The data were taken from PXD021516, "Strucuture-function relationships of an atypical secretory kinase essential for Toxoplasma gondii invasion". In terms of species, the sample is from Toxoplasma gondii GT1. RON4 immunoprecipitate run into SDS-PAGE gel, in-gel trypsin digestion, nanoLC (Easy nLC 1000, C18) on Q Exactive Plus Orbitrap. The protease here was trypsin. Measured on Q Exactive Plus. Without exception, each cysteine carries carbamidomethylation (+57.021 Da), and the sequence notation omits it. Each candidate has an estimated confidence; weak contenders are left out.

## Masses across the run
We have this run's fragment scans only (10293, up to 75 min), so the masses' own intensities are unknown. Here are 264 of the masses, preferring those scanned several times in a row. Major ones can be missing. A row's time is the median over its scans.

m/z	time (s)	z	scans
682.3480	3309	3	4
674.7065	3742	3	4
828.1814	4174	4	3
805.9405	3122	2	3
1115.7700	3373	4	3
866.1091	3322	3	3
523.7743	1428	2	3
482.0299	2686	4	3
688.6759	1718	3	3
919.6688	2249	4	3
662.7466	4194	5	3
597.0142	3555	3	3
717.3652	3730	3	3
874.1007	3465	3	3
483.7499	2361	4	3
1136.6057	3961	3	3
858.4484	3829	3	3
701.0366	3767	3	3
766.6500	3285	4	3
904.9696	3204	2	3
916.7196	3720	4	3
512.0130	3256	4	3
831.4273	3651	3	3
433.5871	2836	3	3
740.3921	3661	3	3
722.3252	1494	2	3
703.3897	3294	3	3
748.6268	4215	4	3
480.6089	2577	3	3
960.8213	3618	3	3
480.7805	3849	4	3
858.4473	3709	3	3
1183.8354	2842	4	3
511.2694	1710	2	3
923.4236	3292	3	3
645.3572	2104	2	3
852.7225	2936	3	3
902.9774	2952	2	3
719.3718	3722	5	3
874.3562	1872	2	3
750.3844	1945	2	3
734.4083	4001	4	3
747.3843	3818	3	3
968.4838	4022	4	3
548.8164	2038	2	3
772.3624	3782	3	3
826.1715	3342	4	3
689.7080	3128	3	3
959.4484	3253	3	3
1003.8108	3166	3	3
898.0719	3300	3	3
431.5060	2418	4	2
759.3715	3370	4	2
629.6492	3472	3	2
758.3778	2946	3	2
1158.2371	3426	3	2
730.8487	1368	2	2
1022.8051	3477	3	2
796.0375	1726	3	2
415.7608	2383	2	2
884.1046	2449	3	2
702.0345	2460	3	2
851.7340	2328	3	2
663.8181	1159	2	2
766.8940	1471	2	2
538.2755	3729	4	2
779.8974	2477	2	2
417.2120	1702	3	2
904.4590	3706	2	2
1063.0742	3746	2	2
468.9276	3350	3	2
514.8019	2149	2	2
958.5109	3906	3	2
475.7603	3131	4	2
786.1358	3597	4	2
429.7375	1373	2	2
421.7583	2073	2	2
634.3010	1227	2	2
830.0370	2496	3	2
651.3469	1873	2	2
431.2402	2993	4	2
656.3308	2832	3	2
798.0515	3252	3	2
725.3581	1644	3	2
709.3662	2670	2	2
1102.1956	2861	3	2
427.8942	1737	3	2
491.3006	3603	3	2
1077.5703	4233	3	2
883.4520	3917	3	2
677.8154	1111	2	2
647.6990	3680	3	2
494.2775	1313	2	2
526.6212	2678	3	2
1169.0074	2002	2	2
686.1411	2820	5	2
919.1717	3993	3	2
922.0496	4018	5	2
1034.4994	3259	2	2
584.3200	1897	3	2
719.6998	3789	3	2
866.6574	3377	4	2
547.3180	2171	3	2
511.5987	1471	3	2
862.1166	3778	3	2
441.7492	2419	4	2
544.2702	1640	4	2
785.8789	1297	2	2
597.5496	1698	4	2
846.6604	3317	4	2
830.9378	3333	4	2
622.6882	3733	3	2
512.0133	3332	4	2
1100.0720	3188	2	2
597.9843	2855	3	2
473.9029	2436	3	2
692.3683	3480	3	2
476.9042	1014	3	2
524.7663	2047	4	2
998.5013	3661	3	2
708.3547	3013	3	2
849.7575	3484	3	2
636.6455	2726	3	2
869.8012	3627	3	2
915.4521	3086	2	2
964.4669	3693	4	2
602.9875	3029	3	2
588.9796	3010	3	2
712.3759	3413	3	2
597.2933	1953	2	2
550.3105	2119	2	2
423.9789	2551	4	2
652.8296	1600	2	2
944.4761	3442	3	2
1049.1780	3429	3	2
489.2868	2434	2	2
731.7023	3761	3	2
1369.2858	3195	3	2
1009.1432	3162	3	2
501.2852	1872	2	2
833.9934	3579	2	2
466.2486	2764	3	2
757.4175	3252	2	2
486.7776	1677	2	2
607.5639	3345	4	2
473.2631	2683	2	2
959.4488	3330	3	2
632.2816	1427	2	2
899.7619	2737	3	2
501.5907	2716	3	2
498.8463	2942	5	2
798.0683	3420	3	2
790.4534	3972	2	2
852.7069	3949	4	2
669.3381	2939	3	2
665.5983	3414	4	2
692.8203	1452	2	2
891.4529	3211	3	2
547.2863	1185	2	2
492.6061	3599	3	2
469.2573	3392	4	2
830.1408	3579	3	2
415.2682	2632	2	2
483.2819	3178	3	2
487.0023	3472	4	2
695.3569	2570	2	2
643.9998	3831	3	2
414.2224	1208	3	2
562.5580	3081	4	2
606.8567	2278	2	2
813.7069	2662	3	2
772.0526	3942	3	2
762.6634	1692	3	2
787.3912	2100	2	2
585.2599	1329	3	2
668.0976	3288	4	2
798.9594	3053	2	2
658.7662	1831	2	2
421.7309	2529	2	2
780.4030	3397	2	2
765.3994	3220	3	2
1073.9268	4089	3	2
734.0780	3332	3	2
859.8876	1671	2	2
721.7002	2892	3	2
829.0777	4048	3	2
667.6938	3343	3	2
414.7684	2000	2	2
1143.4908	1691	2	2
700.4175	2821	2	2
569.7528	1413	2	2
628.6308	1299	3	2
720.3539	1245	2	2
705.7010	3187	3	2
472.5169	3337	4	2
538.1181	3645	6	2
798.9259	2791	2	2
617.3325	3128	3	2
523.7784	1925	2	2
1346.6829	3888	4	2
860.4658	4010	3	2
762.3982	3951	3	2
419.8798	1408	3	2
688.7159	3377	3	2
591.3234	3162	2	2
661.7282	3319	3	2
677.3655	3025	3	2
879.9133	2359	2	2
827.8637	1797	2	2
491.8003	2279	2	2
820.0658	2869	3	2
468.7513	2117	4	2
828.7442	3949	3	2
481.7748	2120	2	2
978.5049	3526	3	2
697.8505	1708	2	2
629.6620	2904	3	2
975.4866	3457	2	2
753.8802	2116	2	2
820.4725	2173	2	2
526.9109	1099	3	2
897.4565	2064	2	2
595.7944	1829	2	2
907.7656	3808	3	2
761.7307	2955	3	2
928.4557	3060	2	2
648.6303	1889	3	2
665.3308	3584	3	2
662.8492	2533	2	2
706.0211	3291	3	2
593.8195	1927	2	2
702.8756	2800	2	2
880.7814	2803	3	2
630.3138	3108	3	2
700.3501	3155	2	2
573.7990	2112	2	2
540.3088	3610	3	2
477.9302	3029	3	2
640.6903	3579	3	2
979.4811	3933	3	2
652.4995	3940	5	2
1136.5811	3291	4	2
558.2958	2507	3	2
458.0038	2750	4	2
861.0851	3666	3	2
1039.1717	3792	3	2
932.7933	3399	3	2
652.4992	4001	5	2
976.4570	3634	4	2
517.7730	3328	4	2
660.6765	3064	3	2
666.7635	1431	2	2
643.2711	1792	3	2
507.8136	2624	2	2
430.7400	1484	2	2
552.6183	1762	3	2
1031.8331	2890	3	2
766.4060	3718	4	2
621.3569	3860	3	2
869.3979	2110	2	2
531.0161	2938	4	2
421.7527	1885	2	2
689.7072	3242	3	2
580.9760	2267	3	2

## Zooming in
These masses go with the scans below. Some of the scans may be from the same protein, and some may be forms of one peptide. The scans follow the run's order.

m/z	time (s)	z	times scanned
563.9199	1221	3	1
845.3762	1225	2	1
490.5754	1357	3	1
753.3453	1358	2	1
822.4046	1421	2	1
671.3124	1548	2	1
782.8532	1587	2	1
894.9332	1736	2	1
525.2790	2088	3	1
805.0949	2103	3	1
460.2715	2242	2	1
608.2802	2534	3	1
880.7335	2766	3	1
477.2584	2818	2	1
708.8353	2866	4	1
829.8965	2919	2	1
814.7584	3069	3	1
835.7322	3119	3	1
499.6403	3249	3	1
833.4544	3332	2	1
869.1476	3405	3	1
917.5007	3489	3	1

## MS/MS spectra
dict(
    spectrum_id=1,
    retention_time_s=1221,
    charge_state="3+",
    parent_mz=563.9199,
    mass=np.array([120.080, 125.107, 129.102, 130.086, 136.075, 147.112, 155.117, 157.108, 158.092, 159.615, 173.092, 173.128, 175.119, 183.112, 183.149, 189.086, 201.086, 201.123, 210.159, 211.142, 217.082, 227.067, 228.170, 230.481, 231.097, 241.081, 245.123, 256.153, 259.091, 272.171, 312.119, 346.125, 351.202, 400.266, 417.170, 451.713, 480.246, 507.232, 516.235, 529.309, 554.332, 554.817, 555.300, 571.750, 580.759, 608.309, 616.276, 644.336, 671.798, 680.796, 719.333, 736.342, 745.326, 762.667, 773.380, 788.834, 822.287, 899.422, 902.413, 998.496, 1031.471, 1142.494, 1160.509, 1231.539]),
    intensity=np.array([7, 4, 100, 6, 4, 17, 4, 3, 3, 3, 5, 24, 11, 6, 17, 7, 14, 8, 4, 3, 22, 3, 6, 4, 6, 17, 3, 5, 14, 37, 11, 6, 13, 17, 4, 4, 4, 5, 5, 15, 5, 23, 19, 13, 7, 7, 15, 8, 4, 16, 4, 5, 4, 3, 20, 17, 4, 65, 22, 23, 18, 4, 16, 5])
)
Suggested sequence: LSEEAEEEEDEKPR - firm
Source protein: Putative nucleolar protein 5 (TGGT1_205510, S7UUJ5)
Assignments:
- 157.108: y1-H2O
- 158.092: y1-NH3
- 173.128: a2
- 175.119: y1
- 183.112: b2-H2O
- 201.123: b2
- 256.153: y4-H2O^2+
- 272.171: y2
- 346.125: SEE internal
- 400.266: y3
- 451.713: y7^2+
- 507.232: y8-H2O^2+
- 516.235: y8^2+
- 529.309: y4
- 571.750: y9-H2O^2+
- 580.759: y9^2+
- 616.276: y10^2+
- 644.336: y5
- 671.798: y11-H2O^2+
- 680.796: y11^2+
- 773.380: y6
- 788.834: y13^2+
- 902.413: y7
- 1031.471: y8
- 1142.494: y9-H2O
- 1160.509: y9
- 1231.539: y10

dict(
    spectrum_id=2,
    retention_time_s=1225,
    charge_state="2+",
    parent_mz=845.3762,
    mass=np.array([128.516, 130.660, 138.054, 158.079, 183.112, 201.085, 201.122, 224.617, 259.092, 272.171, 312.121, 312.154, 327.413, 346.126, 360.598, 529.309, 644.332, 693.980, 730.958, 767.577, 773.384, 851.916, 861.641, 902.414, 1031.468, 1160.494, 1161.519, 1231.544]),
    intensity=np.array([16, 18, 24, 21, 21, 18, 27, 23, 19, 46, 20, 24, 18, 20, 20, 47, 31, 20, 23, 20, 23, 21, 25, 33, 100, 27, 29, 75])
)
Same neutral mass as scan 1, in a different charge state and at about the same time. Shared peaks include that scan's y2, y4, y5, y6, y7, y8, y9 and y10.
Suggested sequence: LSEEAEEEEDEKPR - firm
Source protein: Putative nucleolar protein 5 (TGGT1_205510, S7UUJ5)
Assignments:
- 183.112: b2-H2O
- 201.085: EA internal
- 201.122: b2
- 259.092: EE internal
- 272.171: y2
- 312.154: b3-H2O
- 346.126: SEE internal
- 529.309: y4
- 644.332: y5
- 773.384: y6
- 902.414: y7
- 1031.468: y8
- 1160.494: y9
- 1231.544: y10

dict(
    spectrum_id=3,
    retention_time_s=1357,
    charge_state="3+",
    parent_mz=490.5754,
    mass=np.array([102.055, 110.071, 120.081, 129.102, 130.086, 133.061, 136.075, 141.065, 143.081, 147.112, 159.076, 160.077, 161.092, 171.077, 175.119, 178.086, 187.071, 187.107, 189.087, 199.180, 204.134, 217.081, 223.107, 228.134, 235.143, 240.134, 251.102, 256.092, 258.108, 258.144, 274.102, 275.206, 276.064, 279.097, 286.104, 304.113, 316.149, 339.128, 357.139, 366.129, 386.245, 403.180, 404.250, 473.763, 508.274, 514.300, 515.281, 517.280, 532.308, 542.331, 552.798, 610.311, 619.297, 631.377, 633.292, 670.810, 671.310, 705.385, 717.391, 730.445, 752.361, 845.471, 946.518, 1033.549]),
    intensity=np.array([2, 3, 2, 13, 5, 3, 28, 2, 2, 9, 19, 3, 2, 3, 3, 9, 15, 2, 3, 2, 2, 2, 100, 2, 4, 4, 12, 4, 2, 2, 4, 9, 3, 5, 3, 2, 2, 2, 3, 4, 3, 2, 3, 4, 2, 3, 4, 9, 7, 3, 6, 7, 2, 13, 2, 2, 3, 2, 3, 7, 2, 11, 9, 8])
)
Suggested sequence: SYDASTDVVQEKK - firm
Source protein: Putative nucleolar protein 5 (TGGT1_205510, S7UUJ5)
Assignments:
- 102.055: imm. E
- 129.102: y1-H2O
- 130.086: y1-NH3
- 136.075: imm. Y
- 141.065: AS-H2O internal
- 147.112: y1
- 159.076: AS internal
- 161.092: ST-CO internal
- 171.077: ST-H2O internal
- 187.071: DA internal
- 189.087: ST internal
- 217.081: TD internal
- 223.107: a2
- 228.134: VQ internal
- 251.102: b2
- 256.092: DAS-H2O internal
- 258.108: QE internal
- 258.144: y4-NH3^2+
- 274.102: DAS internal
- 275.206: y2
- 279.097: YD internal
- 286.104: STD-H2O internal
- 304.113: STD internal
- 316.149: TDV internal
- 366.129: b3
- 403.180: STDV internal
- 404.250: y3
- 473.763: y8^2+
- 508.274: y9-H2O^2+
- 514.300: y4-H2O
- 515.281: y4-NH3
- 517.280: y9^2+
- 532.308: y4
- 552.798: y10^2+
- 610.311: y11^2+
- 631.377: y5
- 730.445: y6
- 845.471: y7
- 946.518: y8
- 1033.549: y9

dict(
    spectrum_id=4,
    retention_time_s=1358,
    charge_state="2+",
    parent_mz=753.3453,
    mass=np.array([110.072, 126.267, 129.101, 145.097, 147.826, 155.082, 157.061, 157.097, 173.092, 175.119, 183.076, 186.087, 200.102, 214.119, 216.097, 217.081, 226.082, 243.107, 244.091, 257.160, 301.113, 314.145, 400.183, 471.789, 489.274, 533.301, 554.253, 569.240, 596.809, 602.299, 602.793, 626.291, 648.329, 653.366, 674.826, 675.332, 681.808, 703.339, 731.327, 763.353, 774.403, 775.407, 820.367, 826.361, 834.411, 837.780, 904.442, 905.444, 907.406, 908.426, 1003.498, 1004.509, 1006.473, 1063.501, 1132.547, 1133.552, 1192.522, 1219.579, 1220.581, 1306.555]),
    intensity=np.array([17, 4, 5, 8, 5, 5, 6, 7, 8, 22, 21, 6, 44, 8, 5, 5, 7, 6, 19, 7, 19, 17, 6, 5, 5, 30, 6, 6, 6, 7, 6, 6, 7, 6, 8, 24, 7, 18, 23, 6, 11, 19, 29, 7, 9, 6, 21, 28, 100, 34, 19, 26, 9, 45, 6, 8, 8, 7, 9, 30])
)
Suggested sequence: AQNEGVSGDDGSTLR - firm
Source protein: C-5 cytosine-specific DNA methylase superfamily protein (TGGT1_243610, S7UEF7)
Assignments:
- 175.119: y1
- 183.076: b2-NH3
- 200.102: b2
- 301.113: NEG internal
- 314.145: b3
- 400.183: NEGV internal
- 533.301: y5
- 648.329: y6
- 763.353: y7
- 820.367: y8
- 907.406: y9
- 1006.473: y10
- 1063.501: y11
- 1192.522: y12
- 1306.555: y13

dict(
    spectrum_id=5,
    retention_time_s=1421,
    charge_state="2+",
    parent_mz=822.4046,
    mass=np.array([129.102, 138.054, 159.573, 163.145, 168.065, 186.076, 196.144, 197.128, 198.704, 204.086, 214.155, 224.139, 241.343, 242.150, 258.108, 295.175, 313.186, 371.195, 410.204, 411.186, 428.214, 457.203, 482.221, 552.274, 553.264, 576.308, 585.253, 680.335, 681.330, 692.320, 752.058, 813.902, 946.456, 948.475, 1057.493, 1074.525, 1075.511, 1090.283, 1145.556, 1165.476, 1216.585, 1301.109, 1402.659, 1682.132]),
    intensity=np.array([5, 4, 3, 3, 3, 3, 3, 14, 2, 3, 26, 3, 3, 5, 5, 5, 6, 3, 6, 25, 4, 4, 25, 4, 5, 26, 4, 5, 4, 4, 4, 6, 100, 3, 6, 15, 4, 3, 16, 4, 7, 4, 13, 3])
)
Suggested sequence: QIADAAQPASDGAATTR - good
Source protein: C-5 cytosine-specific DNA methylase superfamily protein (TGGT1_243610, S7UEF7)
Assignments:
- 214.155: a2
- 224.139: b2-H2O
- 242.150: b2
- 258.108: ADA internal
- 295.175: b3-H2O
- 313.186: b3
- 371.195: IADA internal
- 410.204: b4-H2O
- 411.186: b4-NH3
- 428.214: b4
- 482.221: b5-NH3
- 552.274: b6-H2O
- 553.264: b6-NH3
- 576.308: y6
- 680.335: b7-H2O
- 681.330: b7-NH3
- 946.456: y10
- 1057.493: y11-NH3
- 1074.525: y11
- 1145.556: y12
- 1216.585: y13
- 1402.659: y15

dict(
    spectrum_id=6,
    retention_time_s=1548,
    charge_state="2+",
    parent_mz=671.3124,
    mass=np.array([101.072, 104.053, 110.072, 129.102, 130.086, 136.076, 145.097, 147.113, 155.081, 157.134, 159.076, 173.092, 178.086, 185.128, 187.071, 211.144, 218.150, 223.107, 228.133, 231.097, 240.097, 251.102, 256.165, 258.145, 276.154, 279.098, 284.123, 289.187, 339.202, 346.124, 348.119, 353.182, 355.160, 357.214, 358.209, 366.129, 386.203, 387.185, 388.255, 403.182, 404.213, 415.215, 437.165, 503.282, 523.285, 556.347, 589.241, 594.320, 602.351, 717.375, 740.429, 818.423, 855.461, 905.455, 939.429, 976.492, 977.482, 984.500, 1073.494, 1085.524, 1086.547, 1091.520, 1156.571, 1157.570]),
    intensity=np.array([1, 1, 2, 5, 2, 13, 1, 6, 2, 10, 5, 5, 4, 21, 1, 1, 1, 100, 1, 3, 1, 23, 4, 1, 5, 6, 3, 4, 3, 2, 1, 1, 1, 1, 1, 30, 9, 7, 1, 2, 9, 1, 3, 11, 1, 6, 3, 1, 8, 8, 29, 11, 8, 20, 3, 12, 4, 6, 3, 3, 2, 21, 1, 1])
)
Against scan 3, this peptide measures about 128.09 Da lighter. The peaks in common include scan 3's b2, b3 and y1. Moved by the same mass: that scan's y3 to 276.154 (y2 here), y4 to 404.213 (y3 here), y5 to 503.282 (y4 here), y6 to 602.351 (y5 here), y7 to 717.375 (y6 here).
Suggested sequence: SYDASTDVVQEK - firm
Source protein: Putative nucleolar protein 5 (TGGT1_205510, S7UUJ5)
Assignments:
- 101.072: imm. Q
- 129.102: y1-H2O
- 130.086: y1-NH3
- 136.076: imm. Y
- 147.113: y1
- 159.076: AS internal
- 187.071: DA internal
- 223.107: a2
- 228.133: VQ internal
- 251.102: b2
- 258.145: y2-H2O
- 276.154: y2
- 279.098: YD internal
- 348.119: b3-H2O
- 366.129: b3
- 386.203: y3-H2O
- 387.185: y3-NH3
- 403.182: STDV internal
- 404.213: y3
- 415.215: TDVV internal
- 437.165: b4
- 503.282: y4
- 602.351: y5
- 717.375: y6
- 818.423: y7
- 905.455: y8
- 976.492: y9
- 1091.520: y10
Apparently also in the isolation window: LAATEDPSPAVAAK (2+, m/z 670.86): b2 185.128, y2 218.150, b3 256.165, y3 289.187, b4 357.214, y4 388.255, y6 556.347, y8 740.429, y9 855.461, y10 984.500

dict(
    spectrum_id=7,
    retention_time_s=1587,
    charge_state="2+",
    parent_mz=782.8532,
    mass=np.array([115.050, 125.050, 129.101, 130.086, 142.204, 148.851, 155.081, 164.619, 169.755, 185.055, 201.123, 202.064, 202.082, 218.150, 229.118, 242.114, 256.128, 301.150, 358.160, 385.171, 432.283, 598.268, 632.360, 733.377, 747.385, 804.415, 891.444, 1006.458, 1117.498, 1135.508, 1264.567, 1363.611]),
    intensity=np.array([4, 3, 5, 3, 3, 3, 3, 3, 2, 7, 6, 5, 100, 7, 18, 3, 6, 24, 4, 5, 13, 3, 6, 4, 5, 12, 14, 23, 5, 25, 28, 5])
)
Suggested sequence: SNVEEDSGDAETLAK - firm
Source protein: Capping alpha-like subunit (TGGT1_208390, A0A125YZ17)
Assignments:
- 129.101: y1-H2O
- 130.086: y1-NH3
- 185.055: b2-NH3
- 201.123: y2-NH3
- 202.082: b2
- 218.150: y2
- 229.118: VE internal
- 301.150: b3
- 358.160: VEE internal
- 432.283: y4
- 632.360: y6
- 747.385: y7
- 804.415: y8
- 891.444: y9
- 1006.458: y10
- 1117.498: y11-H2O
- 1135.508: y11
- 1264.567: y12
- 1363.611: y13

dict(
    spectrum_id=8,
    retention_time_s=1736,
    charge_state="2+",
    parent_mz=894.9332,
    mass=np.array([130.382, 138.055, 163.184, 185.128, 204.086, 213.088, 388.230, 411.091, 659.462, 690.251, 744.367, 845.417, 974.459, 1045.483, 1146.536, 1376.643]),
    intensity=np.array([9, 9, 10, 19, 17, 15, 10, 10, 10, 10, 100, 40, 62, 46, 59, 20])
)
Suggested sequence: LAVETETAETPSGDAAAR - good
Source protein: RAP domain-containing protein (TGGT1_273885, S7WJX1)
Assignments:
- 185.128: b2
- 388.230: y4
- 744.367: b7
- 845.417: y9
- 974.459: y10
- 1045.483: y11
- 1146.536: y12
- 1376.643: y14

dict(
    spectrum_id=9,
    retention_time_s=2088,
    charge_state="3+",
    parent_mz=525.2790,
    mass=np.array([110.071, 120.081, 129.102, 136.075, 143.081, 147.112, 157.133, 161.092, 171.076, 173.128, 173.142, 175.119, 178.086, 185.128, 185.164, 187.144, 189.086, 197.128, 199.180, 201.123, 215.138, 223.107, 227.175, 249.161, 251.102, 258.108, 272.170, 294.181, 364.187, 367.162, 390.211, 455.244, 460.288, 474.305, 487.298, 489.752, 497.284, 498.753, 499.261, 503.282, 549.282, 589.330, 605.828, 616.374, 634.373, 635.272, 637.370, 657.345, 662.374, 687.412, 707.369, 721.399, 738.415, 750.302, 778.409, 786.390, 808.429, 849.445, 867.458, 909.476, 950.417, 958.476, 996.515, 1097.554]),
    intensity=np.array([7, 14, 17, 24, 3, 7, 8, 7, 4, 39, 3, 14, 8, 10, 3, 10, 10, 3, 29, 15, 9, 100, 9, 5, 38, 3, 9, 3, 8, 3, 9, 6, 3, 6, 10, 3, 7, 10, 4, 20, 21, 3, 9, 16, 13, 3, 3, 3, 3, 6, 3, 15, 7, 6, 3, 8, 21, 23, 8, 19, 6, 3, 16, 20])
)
Suggested sequence: SYLITSTSSFSKPR - firm
Source protein: SAG-related sequence SRS17B (TGGT1_319350, A0A125YRK7)
Assignments:
- 120.081: imm. F
- 136.075: imm. Y
- 161.092: TS-CO internal
- 171.076: TS-H2O internal
- 175.119: y1
- 187.144: IT-CO internal
- 189.086: TS internal
- 197.128: IT-H2O internal
- 199.180: LI-CO internal
- 215.138: IT internal
- 223.107: a2
- 227.175: LI internal
- 251.102: b2
- 272.170: y2
- 364.187: b3
- 455.244: y8^2+
- 487.298: y4
- 489.752: y9-H2O^2+
- 498.753: y9^2+
- 549.282: y10^2+
- 605.828: y11^2+
- 634.373: y5
- 662.374: y12^2+
- 721.399: y6
- 808.429: y7
- 909.476: y8
- 996.515: y9
- 1097.554: y10

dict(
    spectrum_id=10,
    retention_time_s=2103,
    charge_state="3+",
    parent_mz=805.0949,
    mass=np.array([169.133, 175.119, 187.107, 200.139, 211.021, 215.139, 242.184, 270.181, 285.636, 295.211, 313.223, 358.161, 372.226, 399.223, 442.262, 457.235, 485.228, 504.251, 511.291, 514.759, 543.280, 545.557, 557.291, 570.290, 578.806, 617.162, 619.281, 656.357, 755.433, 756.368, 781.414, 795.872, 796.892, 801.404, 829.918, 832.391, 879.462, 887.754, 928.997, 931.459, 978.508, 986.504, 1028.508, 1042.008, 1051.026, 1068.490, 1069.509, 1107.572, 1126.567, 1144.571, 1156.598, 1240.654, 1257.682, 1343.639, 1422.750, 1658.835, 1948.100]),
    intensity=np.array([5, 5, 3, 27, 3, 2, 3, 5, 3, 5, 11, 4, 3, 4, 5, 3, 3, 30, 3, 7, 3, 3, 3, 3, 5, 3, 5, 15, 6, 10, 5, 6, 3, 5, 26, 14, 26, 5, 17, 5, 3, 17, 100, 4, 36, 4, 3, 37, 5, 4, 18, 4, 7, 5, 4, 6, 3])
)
Suggested sequence: AKLEDVVGSGSTIKPVNVDSQNR - firm
Source protein: SAG-related sequence SRS17B (TGGT1_319350, A0A125YRK7)
Assignments:
- 175.119: y1
- 200.139: b2
- 215.139: TI internal
- 242.184: KL internal
- 295.211: b3-H2O
- 313.223: b3
- 358.161: LED internal
- 442.262: b4
- 457.235: y8-H2O^2+
- 504.251: y4
- 514.759: y9^2+
- 557.291: b5
- 570.290: y10-NH3^2+
- 578.806: y10^2+
- 619.281: y5
- 656.357: b6
- 755.433: b7
- 781.414: y22^3+
- 801.404: y15^2+
- 829.918: y16^2+
- 832.391: y7
- 879.462: y17^2+
- 928.997: y18^2+
- 931.459: y8
- 986.504: y19^2+
- 1028.508: y9
- 1042.008: y20-H2O^2+
- 1051.026: y20^2+
- 1107.572: y21^2+
- 1126.567: b12-H2O
- 1144.571: b12
- 1156.598: y10
- 1240.654: b13-NH3
- 1257.682: b13
- 1658.835: y16

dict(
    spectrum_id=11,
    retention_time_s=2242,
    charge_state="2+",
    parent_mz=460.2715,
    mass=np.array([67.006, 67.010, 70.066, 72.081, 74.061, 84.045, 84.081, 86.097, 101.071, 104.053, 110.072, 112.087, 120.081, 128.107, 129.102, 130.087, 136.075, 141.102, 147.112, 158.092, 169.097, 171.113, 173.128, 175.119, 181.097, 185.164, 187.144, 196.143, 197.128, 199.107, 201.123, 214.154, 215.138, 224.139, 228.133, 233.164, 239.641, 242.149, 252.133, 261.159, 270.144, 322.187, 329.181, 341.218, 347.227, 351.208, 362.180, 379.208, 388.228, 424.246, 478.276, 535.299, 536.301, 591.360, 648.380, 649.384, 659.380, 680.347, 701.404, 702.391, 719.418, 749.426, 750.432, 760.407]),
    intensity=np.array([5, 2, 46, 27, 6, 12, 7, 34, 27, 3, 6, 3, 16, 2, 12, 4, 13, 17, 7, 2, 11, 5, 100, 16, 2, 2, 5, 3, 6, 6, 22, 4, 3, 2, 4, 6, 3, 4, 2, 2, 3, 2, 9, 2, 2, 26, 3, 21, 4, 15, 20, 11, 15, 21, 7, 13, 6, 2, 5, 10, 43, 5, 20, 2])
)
Suggested sequence: TVQLVGFR - firm
Source protein: Putative nucleolar protein 5 (TGGT1_205510, S7UUJ5)
Assignments:
- 72.081: imm. V
- 74.061: a1
- 84.045: imm. Q-NH3
- 86.097: imm. L/I
- 101.071: imm. Q
- 112.087: imm. R-NH3
- 120.081: imm. F
- 158.092: y1-NH3
- 173.128: a2
- 175.119: y1
- 201.123: b2
- 214.154: QL-CO internal
- 228.133: VQ internal
- 239.641: y4^2+
- 242.149: QL internal
- 322.187: y2
- 329.181: b3
- 341.218: VQL internal
- 362.180: y3-NH3
- 379.208: y3
- 478.276: y4
- 591.360: y5
- 702.391: y6-NH3
- 719.418: y6

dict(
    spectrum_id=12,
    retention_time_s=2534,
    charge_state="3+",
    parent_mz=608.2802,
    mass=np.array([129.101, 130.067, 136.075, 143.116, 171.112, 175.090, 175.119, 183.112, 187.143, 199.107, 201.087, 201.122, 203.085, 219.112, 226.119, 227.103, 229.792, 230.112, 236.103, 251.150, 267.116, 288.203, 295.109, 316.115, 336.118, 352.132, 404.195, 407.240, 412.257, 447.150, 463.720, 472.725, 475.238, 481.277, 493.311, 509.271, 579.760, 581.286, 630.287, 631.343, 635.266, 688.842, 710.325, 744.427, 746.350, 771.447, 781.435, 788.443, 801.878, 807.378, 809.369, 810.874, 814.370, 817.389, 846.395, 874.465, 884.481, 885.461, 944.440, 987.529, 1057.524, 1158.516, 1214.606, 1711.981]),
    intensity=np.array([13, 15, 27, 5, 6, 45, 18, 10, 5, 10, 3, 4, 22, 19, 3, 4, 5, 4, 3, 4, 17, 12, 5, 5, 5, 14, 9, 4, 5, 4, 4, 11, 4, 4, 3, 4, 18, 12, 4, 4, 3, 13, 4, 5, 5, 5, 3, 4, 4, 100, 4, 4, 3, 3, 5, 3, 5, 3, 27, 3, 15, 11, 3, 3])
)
Suggested sequence: MAEDYGVLHPEGMAFR - firm
Source protein: Putative alkyl hydroperoxide reductase/ Thiol specific antioxidant/ Mal allergen (TGGT1_217890, A0A125YNG7)
Assignments:
- 136.075: imm. Y
- 175.090: a2
- 175.119: y1
- 199.107: PE-CO internal
- 201.087: AE internal
- 203.085: b2
- 219.112: AF internal
- 227.103: PE internal
- 251.150: LH internal
- 316.115: AED internal
- 336.118: DYG internal
- 404.195: y7^2+
- 407.240: GVLH internal
- 447.150: b4
- 463.720: y8-H2O^2+
- 472.725: y8^2+
- 581.286: y5
- 688.842: y12^2+
- 710.325: y6
- 746.350: y13^2+
- 801.878: y14-H2O^2+
- 807.378: y7
- 810.874: y14^2+
- 846.395: y15^2+
- 944.440: y8
- 1057.524: y9

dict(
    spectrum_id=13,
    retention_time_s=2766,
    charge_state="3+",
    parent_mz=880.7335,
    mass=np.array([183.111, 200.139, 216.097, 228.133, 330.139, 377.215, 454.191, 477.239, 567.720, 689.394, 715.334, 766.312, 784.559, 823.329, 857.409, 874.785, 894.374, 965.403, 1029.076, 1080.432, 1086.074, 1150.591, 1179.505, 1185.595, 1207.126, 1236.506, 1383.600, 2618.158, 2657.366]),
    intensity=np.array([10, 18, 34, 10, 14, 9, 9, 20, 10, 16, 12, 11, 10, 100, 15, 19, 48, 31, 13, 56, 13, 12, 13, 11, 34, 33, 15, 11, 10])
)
Suggested sequence: SQNLSPTELDTAFGVDAAGNCDTTR - firm
Source protein: SAG-related sequence SRS17B (TGGT1_319350, A0A125YRK7)
Assignments:
- 200.139: NL-CO internal
- 216.097: b2
- 228.133: NL internal
- 330.139: b3
- 377.215: y3
- 766.312: y6
- 823.329: y7
- 857.409: b8
- 894.374: y8
- 965.403: y9
- 1080.432: y10
- 1179.505: y11
- 1236.506: y12
- 1383.600: y13

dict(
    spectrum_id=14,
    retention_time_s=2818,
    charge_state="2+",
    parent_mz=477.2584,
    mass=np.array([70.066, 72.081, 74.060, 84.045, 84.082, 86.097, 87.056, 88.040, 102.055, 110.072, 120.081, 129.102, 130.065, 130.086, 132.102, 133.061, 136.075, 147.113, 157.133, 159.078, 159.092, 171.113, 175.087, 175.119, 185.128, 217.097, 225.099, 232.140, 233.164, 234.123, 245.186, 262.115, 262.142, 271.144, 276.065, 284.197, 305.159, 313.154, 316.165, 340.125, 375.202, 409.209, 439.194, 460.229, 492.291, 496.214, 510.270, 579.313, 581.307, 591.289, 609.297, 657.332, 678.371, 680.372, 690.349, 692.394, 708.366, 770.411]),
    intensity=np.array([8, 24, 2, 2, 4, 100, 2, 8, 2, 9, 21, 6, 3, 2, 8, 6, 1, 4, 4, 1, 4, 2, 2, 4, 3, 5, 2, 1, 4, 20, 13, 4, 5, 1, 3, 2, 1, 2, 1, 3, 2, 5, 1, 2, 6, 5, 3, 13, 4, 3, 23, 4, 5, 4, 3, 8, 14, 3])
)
Suggested sequence: NFIGLFDK - firm
Source protein: Peptidyl-prolyl cis-trans isomerase (TGGT1_221210, A0A125YG57)
Assignments:
- 84.082: imm. K-NH3
- 86.097: imm. L/I
- 87.056: a1
- 88.040: imm. D
- 120.081: imm. F
- 129.102: y1-H2O
- 130.086: y1-NH3
- 147.113: y1
- 171.113: IG internal
- 234.123: a2
- 262.115: b2
- 262.142: y2
- 284.197: IGL internal
- 375.202: b3
- 409.209: y3
- 579.313: y5
- 692.394: y6
Apparently also in the isolation window: HSDVGLVLL (2+, m/z 476.78): y1 132.102, b2 225.099, y2 245.186, b3 340.125, b4 439.194, b5 496.214, b6 609.297, b7 708.366

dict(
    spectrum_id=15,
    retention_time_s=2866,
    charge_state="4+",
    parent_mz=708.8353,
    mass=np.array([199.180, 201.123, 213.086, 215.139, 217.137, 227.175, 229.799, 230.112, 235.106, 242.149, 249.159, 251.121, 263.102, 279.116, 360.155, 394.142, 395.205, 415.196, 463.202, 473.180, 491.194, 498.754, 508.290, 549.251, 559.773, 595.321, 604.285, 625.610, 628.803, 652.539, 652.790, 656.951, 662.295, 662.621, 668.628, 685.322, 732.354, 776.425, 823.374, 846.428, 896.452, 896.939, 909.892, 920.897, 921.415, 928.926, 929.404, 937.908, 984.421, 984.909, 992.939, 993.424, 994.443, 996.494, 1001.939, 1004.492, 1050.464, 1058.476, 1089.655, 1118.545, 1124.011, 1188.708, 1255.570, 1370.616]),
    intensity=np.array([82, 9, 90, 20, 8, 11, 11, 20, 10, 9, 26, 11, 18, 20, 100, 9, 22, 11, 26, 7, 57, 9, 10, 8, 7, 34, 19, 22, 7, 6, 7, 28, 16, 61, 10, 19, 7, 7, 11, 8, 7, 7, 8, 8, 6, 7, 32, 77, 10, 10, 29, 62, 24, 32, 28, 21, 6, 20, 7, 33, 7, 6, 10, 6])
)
Suggested sequence: IIPDFMIQGGDFENHNGTGGHSIYGR - firm
Source protein: Peptidyl-prolyl cis-trans isomerase (TGGT1_221210, A0A125YG57)
Assignments:
- 199.180: a2
- 201.123: SI internal
- 213.086: PD internal
- 227.175: b2
- 235.106: DF-CO internal
- 242.149: IQ internal
- 251.121: FM-CO internal
- 263.102: DF internal
- 279.116: FM internal
- 360.155: PDF internal
- 394.142: DFM internal
- 395.205: y3
- 415.196: y8-NH3^2+
- 491.194: PDFM internal
- 508.290: y4
- 549.251: y15^3+
- 559.773: y11^2+
- 595.321: y5
- 604.285: PDFMI internal
- 625.610: y18^3+
- 685.322: y13^2+
- 823.374: y15^2+
- 846.428: y8
- 929.404: y18-NH3^2+
- 937.908: y18^2+
- 992.939: y19-H2O^2+
- 993.424: y19-NH3^2+
- 1001.939: y19^2+
- 1004.492: y10
- 1058.476: y20^2+
- 1118.545: y11
- 1124.011: y21^2+
- 1255.570: y12

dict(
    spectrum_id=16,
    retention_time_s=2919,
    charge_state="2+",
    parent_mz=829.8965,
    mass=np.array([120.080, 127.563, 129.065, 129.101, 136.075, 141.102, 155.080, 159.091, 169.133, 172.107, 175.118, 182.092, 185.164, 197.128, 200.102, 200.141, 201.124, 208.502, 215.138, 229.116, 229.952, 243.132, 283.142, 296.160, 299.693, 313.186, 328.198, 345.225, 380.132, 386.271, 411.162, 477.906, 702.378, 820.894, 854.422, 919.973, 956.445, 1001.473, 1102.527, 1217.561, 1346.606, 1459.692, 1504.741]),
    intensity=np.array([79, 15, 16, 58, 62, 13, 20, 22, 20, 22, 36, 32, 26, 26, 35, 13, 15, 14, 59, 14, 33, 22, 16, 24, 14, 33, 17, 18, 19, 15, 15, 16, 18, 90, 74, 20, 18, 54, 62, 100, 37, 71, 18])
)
Suggested sequence: QALEDTFSCYVGLR - firm
Source protein: Capping alpha-like subunit (TGGT1_208390, A0A125YZ17)
Assignments:
- 120.080: imm. F
- 136.075: imm. Y
- 172.107: a2
- 175.118: y1
- 182.092: b2-H2O
- 200.102: b2
- 215.138: LE-CO internal
- 243.132: LE internal
- 296.160: b3-NH3
- 313.186: b3
- 328.198: y3-NH3
- 345.225: y3
- 820.894: precursor-H2O^2+
- 854.422: y7
- 1001.473: y8
- 1102.527: y9
- 1217.561: y10
- 1346.606: y11
- 1459.692: y12

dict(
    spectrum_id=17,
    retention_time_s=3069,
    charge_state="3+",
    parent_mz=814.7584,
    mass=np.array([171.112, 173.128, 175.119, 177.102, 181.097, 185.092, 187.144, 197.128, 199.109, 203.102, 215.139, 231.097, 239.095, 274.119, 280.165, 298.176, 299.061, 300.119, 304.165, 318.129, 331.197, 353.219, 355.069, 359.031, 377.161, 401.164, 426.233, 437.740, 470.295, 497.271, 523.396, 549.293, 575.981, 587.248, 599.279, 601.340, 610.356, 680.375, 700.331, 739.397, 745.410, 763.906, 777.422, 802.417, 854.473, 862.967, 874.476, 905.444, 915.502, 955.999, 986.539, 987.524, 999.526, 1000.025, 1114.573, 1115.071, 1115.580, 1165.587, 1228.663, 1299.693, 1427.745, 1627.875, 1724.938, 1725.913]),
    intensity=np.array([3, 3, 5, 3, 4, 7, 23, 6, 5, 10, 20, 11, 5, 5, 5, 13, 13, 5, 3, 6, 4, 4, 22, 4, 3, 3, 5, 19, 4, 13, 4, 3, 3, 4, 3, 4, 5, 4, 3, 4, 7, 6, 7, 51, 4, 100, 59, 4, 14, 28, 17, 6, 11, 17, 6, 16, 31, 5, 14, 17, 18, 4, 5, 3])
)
Suggested sequence: ITTESWPTVQAIEALGGSGGRPSK - firm
Source protein: Peptidyl-prolyl cis-trans isomerase (TGGT1_221210, A0A125YG57)
Assignments:
- 171.112: LG internal
- 181.097: PT-H2O internal
- 185.092: PS internal
- 187.144: a2
- 197.128: b2-H2O
- 199.109: PT internal
- 203.102: TT internal
- 215.139: b2
- 231.097: TE internal
- 274.119: SW internal
- 298.176: b3-H2O
- 300.119: TES-H2O internal
- 318.129: TES internal
- 331.197: y3
- 426.233: PTVQ internal
- 497.271: PTVQA internal
- 549.293: y12-H2O^2+
- 601.340: y6
- 610.356: PTVQAI internal
- 700.331: b6-H2O
- 802.417: y9
- 862.967: y18^2+
- 915.502: y10
- 955.999: y19^2+
- 986.539: y11
- 999.526: y20^2+
- 1000.025: y20^2+ iso1
- 1114.573: y22^2+
- 1115.071: y22^2+ iso1
- 1115.580: y12
- 1228.663: y13
- 1299.693: y14
- 1427.745: y15
- 1627.875: y17
- 1724.938: y18

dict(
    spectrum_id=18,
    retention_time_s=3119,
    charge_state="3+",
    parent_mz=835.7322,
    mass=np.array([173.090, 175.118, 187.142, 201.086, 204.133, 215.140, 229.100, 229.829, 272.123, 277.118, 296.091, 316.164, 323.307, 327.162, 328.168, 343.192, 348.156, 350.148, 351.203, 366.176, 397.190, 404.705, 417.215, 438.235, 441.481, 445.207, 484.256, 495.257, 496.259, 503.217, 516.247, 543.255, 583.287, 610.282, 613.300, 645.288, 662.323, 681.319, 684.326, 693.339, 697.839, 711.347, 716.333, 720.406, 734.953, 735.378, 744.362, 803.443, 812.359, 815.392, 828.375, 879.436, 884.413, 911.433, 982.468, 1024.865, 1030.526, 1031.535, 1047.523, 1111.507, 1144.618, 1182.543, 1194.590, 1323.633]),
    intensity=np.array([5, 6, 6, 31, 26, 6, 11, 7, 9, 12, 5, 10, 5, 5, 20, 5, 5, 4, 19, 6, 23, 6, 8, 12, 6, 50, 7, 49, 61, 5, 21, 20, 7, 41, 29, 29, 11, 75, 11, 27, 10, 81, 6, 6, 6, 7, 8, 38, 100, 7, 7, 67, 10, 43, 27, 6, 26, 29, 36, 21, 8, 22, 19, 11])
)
Suggested sequence: PAPMVSQPAPAFEAEAVMADGSFGK - firm
Source protein: Putative alkyl hydroperoxide reductase/ Thiol specific antioxidant/ Mal allergen (TGGT1_217890, A0A125YNG7)
Assignments:
- 173.090: EA-CO internal
- 201.086: EA internal
- 204.133: y2
- 229.100: PM internal
- 272.123: AEA internal
- 277.118: FE internal
- 316.164: PAF internal
- 328.168: PMV internal
- 348.156: AFE internal
- 351.203: y3
- 397.190: b4
- 438.235: y4
- 445.207: PAFE internal
- 484.256: PAPAF internal
- 495.257: y5
- 496.259: b5
- 516.247: PAFEA internal
- 543.255: PMVSQ internal
- 583.287: b6
- 610.282: y6
- 613.300: PAPAFE internal
- 645.288: PAFEAE internal
- 681.319: y7
- 693.339: b7-H2O
- 711.347: b7
- 812.359: y8
- 879.436: b9
- 911.433: y9
- 982.468: y10
- 1047.523: b11
- 1111.507: y11
- 1182.543: y12
- 1194.590: b12
- 1323.633: b13

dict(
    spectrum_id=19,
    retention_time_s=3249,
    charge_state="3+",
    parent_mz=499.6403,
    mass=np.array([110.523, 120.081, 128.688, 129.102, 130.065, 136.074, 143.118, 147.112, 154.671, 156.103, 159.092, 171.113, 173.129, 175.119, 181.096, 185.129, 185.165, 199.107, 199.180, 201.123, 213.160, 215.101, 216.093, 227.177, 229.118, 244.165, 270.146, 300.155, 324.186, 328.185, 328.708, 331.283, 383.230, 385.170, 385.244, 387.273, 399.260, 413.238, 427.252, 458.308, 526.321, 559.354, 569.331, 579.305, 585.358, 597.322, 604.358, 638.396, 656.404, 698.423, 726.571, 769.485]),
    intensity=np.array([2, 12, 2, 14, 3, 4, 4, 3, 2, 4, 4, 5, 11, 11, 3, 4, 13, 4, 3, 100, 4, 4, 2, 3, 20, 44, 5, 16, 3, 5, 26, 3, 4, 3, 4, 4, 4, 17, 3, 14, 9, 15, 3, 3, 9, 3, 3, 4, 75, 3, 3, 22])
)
Suggested sequence: LVDVSTLIPTAIVR - firm
Source protein: SAG-related sequence SRS17B (TGGT1_319350, A0A125YRK7)
Assignments:
- 175.119: y1
- 185.165: a2
- 213.160: b2
- 270.146: PTA internal
- 328.185: b3
- 328.708: y6^2+
- 383.230: IPTA internal
- 385.244: y7^2+
- 387.273: y3
- 399.260: a4
- 427.252: b4
- 458.308: y4
- 559.354: y5
- 585.358: y11^2+
- 597.322: b6-H2O
- 638.396: y6-H2O
- 656.404: y6
- 769.485: y7

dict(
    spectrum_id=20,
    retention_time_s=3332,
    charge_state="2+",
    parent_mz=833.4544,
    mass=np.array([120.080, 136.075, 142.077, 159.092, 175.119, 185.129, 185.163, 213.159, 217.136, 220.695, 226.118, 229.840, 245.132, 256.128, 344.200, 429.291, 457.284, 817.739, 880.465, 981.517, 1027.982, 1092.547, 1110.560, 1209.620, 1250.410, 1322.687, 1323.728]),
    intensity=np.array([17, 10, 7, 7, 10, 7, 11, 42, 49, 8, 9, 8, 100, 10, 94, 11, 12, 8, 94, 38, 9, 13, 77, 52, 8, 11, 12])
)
Suggested sequence: MLVLVETPAGYGLFR - firm
Source protein: Putative nucleolar protein 5 (TGGT1_205510, S7UUJ5)
Assignments:
- 120.080: imm. F
- 136.075: imm. Y
- 175.119: y1
- 185.163: LV-CO internal
- 213.159: LV internal
- 217.136: a2
- 226.118: PAG internal
- 245.132: b2
- 344.200: b3
- 429.291: a4
- 457.284: b4
- 880.465: y8
- 981.517: y9
- 1092.547: y10-H2O
- 1110.560: y10
- 1209.620: y11

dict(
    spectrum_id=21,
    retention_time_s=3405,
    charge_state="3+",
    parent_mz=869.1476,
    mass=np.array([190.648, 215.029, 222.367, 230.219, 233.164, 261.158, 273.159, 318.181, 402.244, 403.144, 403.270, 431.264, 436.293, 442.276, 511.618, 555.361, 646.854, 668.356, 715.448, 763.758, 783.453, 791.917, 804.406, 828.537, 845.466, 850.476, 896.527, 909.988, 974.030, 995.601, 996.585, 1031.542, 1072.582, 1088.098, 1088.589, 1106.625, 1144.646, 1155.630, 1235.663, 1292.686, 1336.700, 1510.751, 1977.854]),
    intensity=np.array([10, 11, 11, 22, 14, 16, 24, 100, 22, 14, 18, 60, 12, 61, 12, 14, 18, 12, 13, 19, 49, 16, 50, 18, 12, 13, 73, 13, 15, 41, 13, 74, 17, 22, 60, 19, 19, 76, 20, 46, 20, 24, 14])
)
Suggested sequence: GLFLIDKEGVLQHCVINNLPLGR - firm
Source protein: Putative alkyl hydroperoxide reductase/ Thiol specific antioxidant/ Mal allergen (TGGT1_217890, A0A125YNG7)
Assignments:
- 233.164: LF-CO internal
- 261.158: LF internal
- 318.181: b3
- 403.270: a4
- 431.264: b4
- 442.276: y4
- 555.361: y5
- 646.854: y11^2+
- 783.453: y7
- 845.466: y15^2+
- 896.527: y8
- 909.988: y16^2+
- 974.030: y17^2+
- 995.601: y9
- 1031.542: y18^2+
- 1088.098: y19^2+
- 1144.646: y20^2+
- 1155.630: y10
- 1292.686: y11

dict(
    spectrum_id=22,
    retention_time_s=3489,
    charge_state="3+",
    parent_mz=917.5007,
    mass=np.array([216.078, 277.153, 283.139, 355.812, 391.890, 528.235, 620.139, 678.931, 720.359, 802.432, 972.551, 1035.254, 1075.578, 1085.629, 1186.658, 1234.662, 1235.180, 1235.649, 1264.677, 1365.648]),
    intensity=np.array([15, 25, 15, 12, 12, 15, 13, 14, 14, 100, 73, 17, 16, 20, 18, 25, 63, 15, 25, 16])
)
Suggested sequence: GPQPSTPSLEGSSLLLTLGLPLDSDKK - tentative
Source protein: SAG-related sequence SRS17B (TGGT1_319350, A0A125YRK7), if the peptide is right
Assignments:
- 283.139: b3
- 802.432: y7
- 972.551: y9
- 1085.629: y10
- 1186.658: y11
- 1234.662: y24^2+

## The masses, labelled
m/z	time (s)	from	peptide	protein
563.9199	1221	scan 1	LSEEAEEEEDEKPR	Putative nucleolar protein 5 (S7UUJ5)
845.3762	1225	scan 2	LSEEAEEEEDEKPR	Putative nucleolar protein 5 (S7UUJ5)
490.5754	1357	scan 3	SYDASTDVVQEKK	Putative nucleolar protein 5 (S7UUJ5)
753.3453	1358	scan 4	AQNEGVSGDDGSTLR	C-5 cytosine-specific DNA methylase superfamily protein (S7UEF7)
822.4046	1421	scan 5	QIADAAQPASDGAATTR	C-5 cytosine-specific DNA methylase superfamily protein (S7UEF7)
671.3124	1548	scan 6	SYDASTDVVQEK	Putative nucleolar protein 5 (S7UUJ5)
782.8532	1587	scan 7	SNVEEDSGDAETLAK	Capping alpha-like subunit (A0A125YZ17)
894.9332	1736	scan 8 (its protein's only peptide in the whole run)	LAVETETAETPSGDAAAR	RAP domain-containing protein (S7WJX1) (rests on one peptide)
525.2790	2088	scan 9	SYLITSTSSFSKPR	SAG-related sequence SRS17B (A0A125YRK7)
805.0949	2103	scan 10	AKLEDVVGSGSTIKPVNVDSQNR	SAG-related sequence SRS17B (A0A125YRK7)
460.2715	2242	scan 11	TVQLVGFR	Putative nucleolar protein 5 (S7UUJ5)
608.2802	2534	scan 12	MAEDYGVLHPEGMAFR	Putative alkyl hydroperoxide reductase/ Thiol specific antioxidant/ Mal allergen (A0A125YNG7)
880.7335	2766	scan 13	SQNLSPTELDTAFGVDAAGNCDTTR	SAG-related sequence SRS17B (A0A125YRK7)
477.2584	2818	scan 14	NFIGLFDK	Peptidyl-prolyl cis-trans isomerase (A0A125YG57)
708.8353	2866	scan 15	IIPDFMIQGGDFENHNGTGGHSIYGR	Peptidyl-prolyl cis-trans isomerase (A0A125YG57)
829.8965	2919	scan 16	QALEDTFSCYVGLR	Capping alpha-like subunit (A0A125YZ17)
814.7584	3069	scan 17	ITTESWPTVQAIEALGGSGGRPSK	Peptidyl-prolyl cis-trans isomerase (A0A125YG57)
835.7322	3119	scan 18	PAPMVSQPAPAFEAEAVMADGSFGK	Putative alkyl hydroperoxide reductase/ Thiol specific antioxidant/ Mal allergen (A0A125YNG7)
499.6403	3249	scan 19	LVDVSTLIPTAIVR	SAG-related sequence SRS17B (A0A125YRK7)
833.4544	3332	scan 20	MLVLVETPAGYGLFR	Putative nucleolar protein 5 (S7UUJ5)
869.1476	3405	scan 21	GLFLIDKEGVLQHCVINNLPLGR	Putative alkyl hydroperoxide reductase/ Thiol specific antioxidant/ Mal allergen (A0A125YNG7)
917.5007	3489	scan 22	GPQPSTPSLEGSSLLLTLGLPLDSDKK (uncertain)	SAG-related sequence SRS17B (A0A125YRK7), if the peptide is right

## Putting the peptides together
- Scans 1, 2, 3, 6, 11 and 20: 5 peptides of Putative nucleolar protein 5 (TGGT1_205510, S7UUJ5). These scans cover residues 1-15, 211-218, 453-465 and 468-481 of its 490 residues.
- Scans 4 and 5: 2 peptides of C-5 cytosine-specific DNA methylase superfamily protein (TGGT1_243610, S7UEF7). These scans cover residues 61-77 and 603-617 of its 883 residues.
- Scans 7 and 16: 2 peptides of Capping alpha-like subunit (TGGT1_208390, A0A125YZ17). These scans cover residues 20-34 and 153-166 of its 424 residues.
- Scans 9, 10, 13 and 19: 4 peptides of SAG-related sequence SRS17B (TGGT1_319350, A0A125YRK7). These scans cover residues 108-146, 258-280 and 285-298 of its 379 residues. Scan 22 may belong here too.
- Scans 12, 18 and 21: 3 peptides of Putative alkyl hydroperoxide reductase/ Thiol specific antioxidant/ Mal allergen (TGGT1_217890, A0A125YNG7). These scans cover residues 2-26 and 111-149 of its 196 residues.
- Scans 14, 15 and 17: 3 peptides of Peptidyl-prolyl cis-trans isomerase (TGGT1_221210, A0A125YG57). These scans cover residues 54-61, 70-95 and 145-168 of its 179 residues.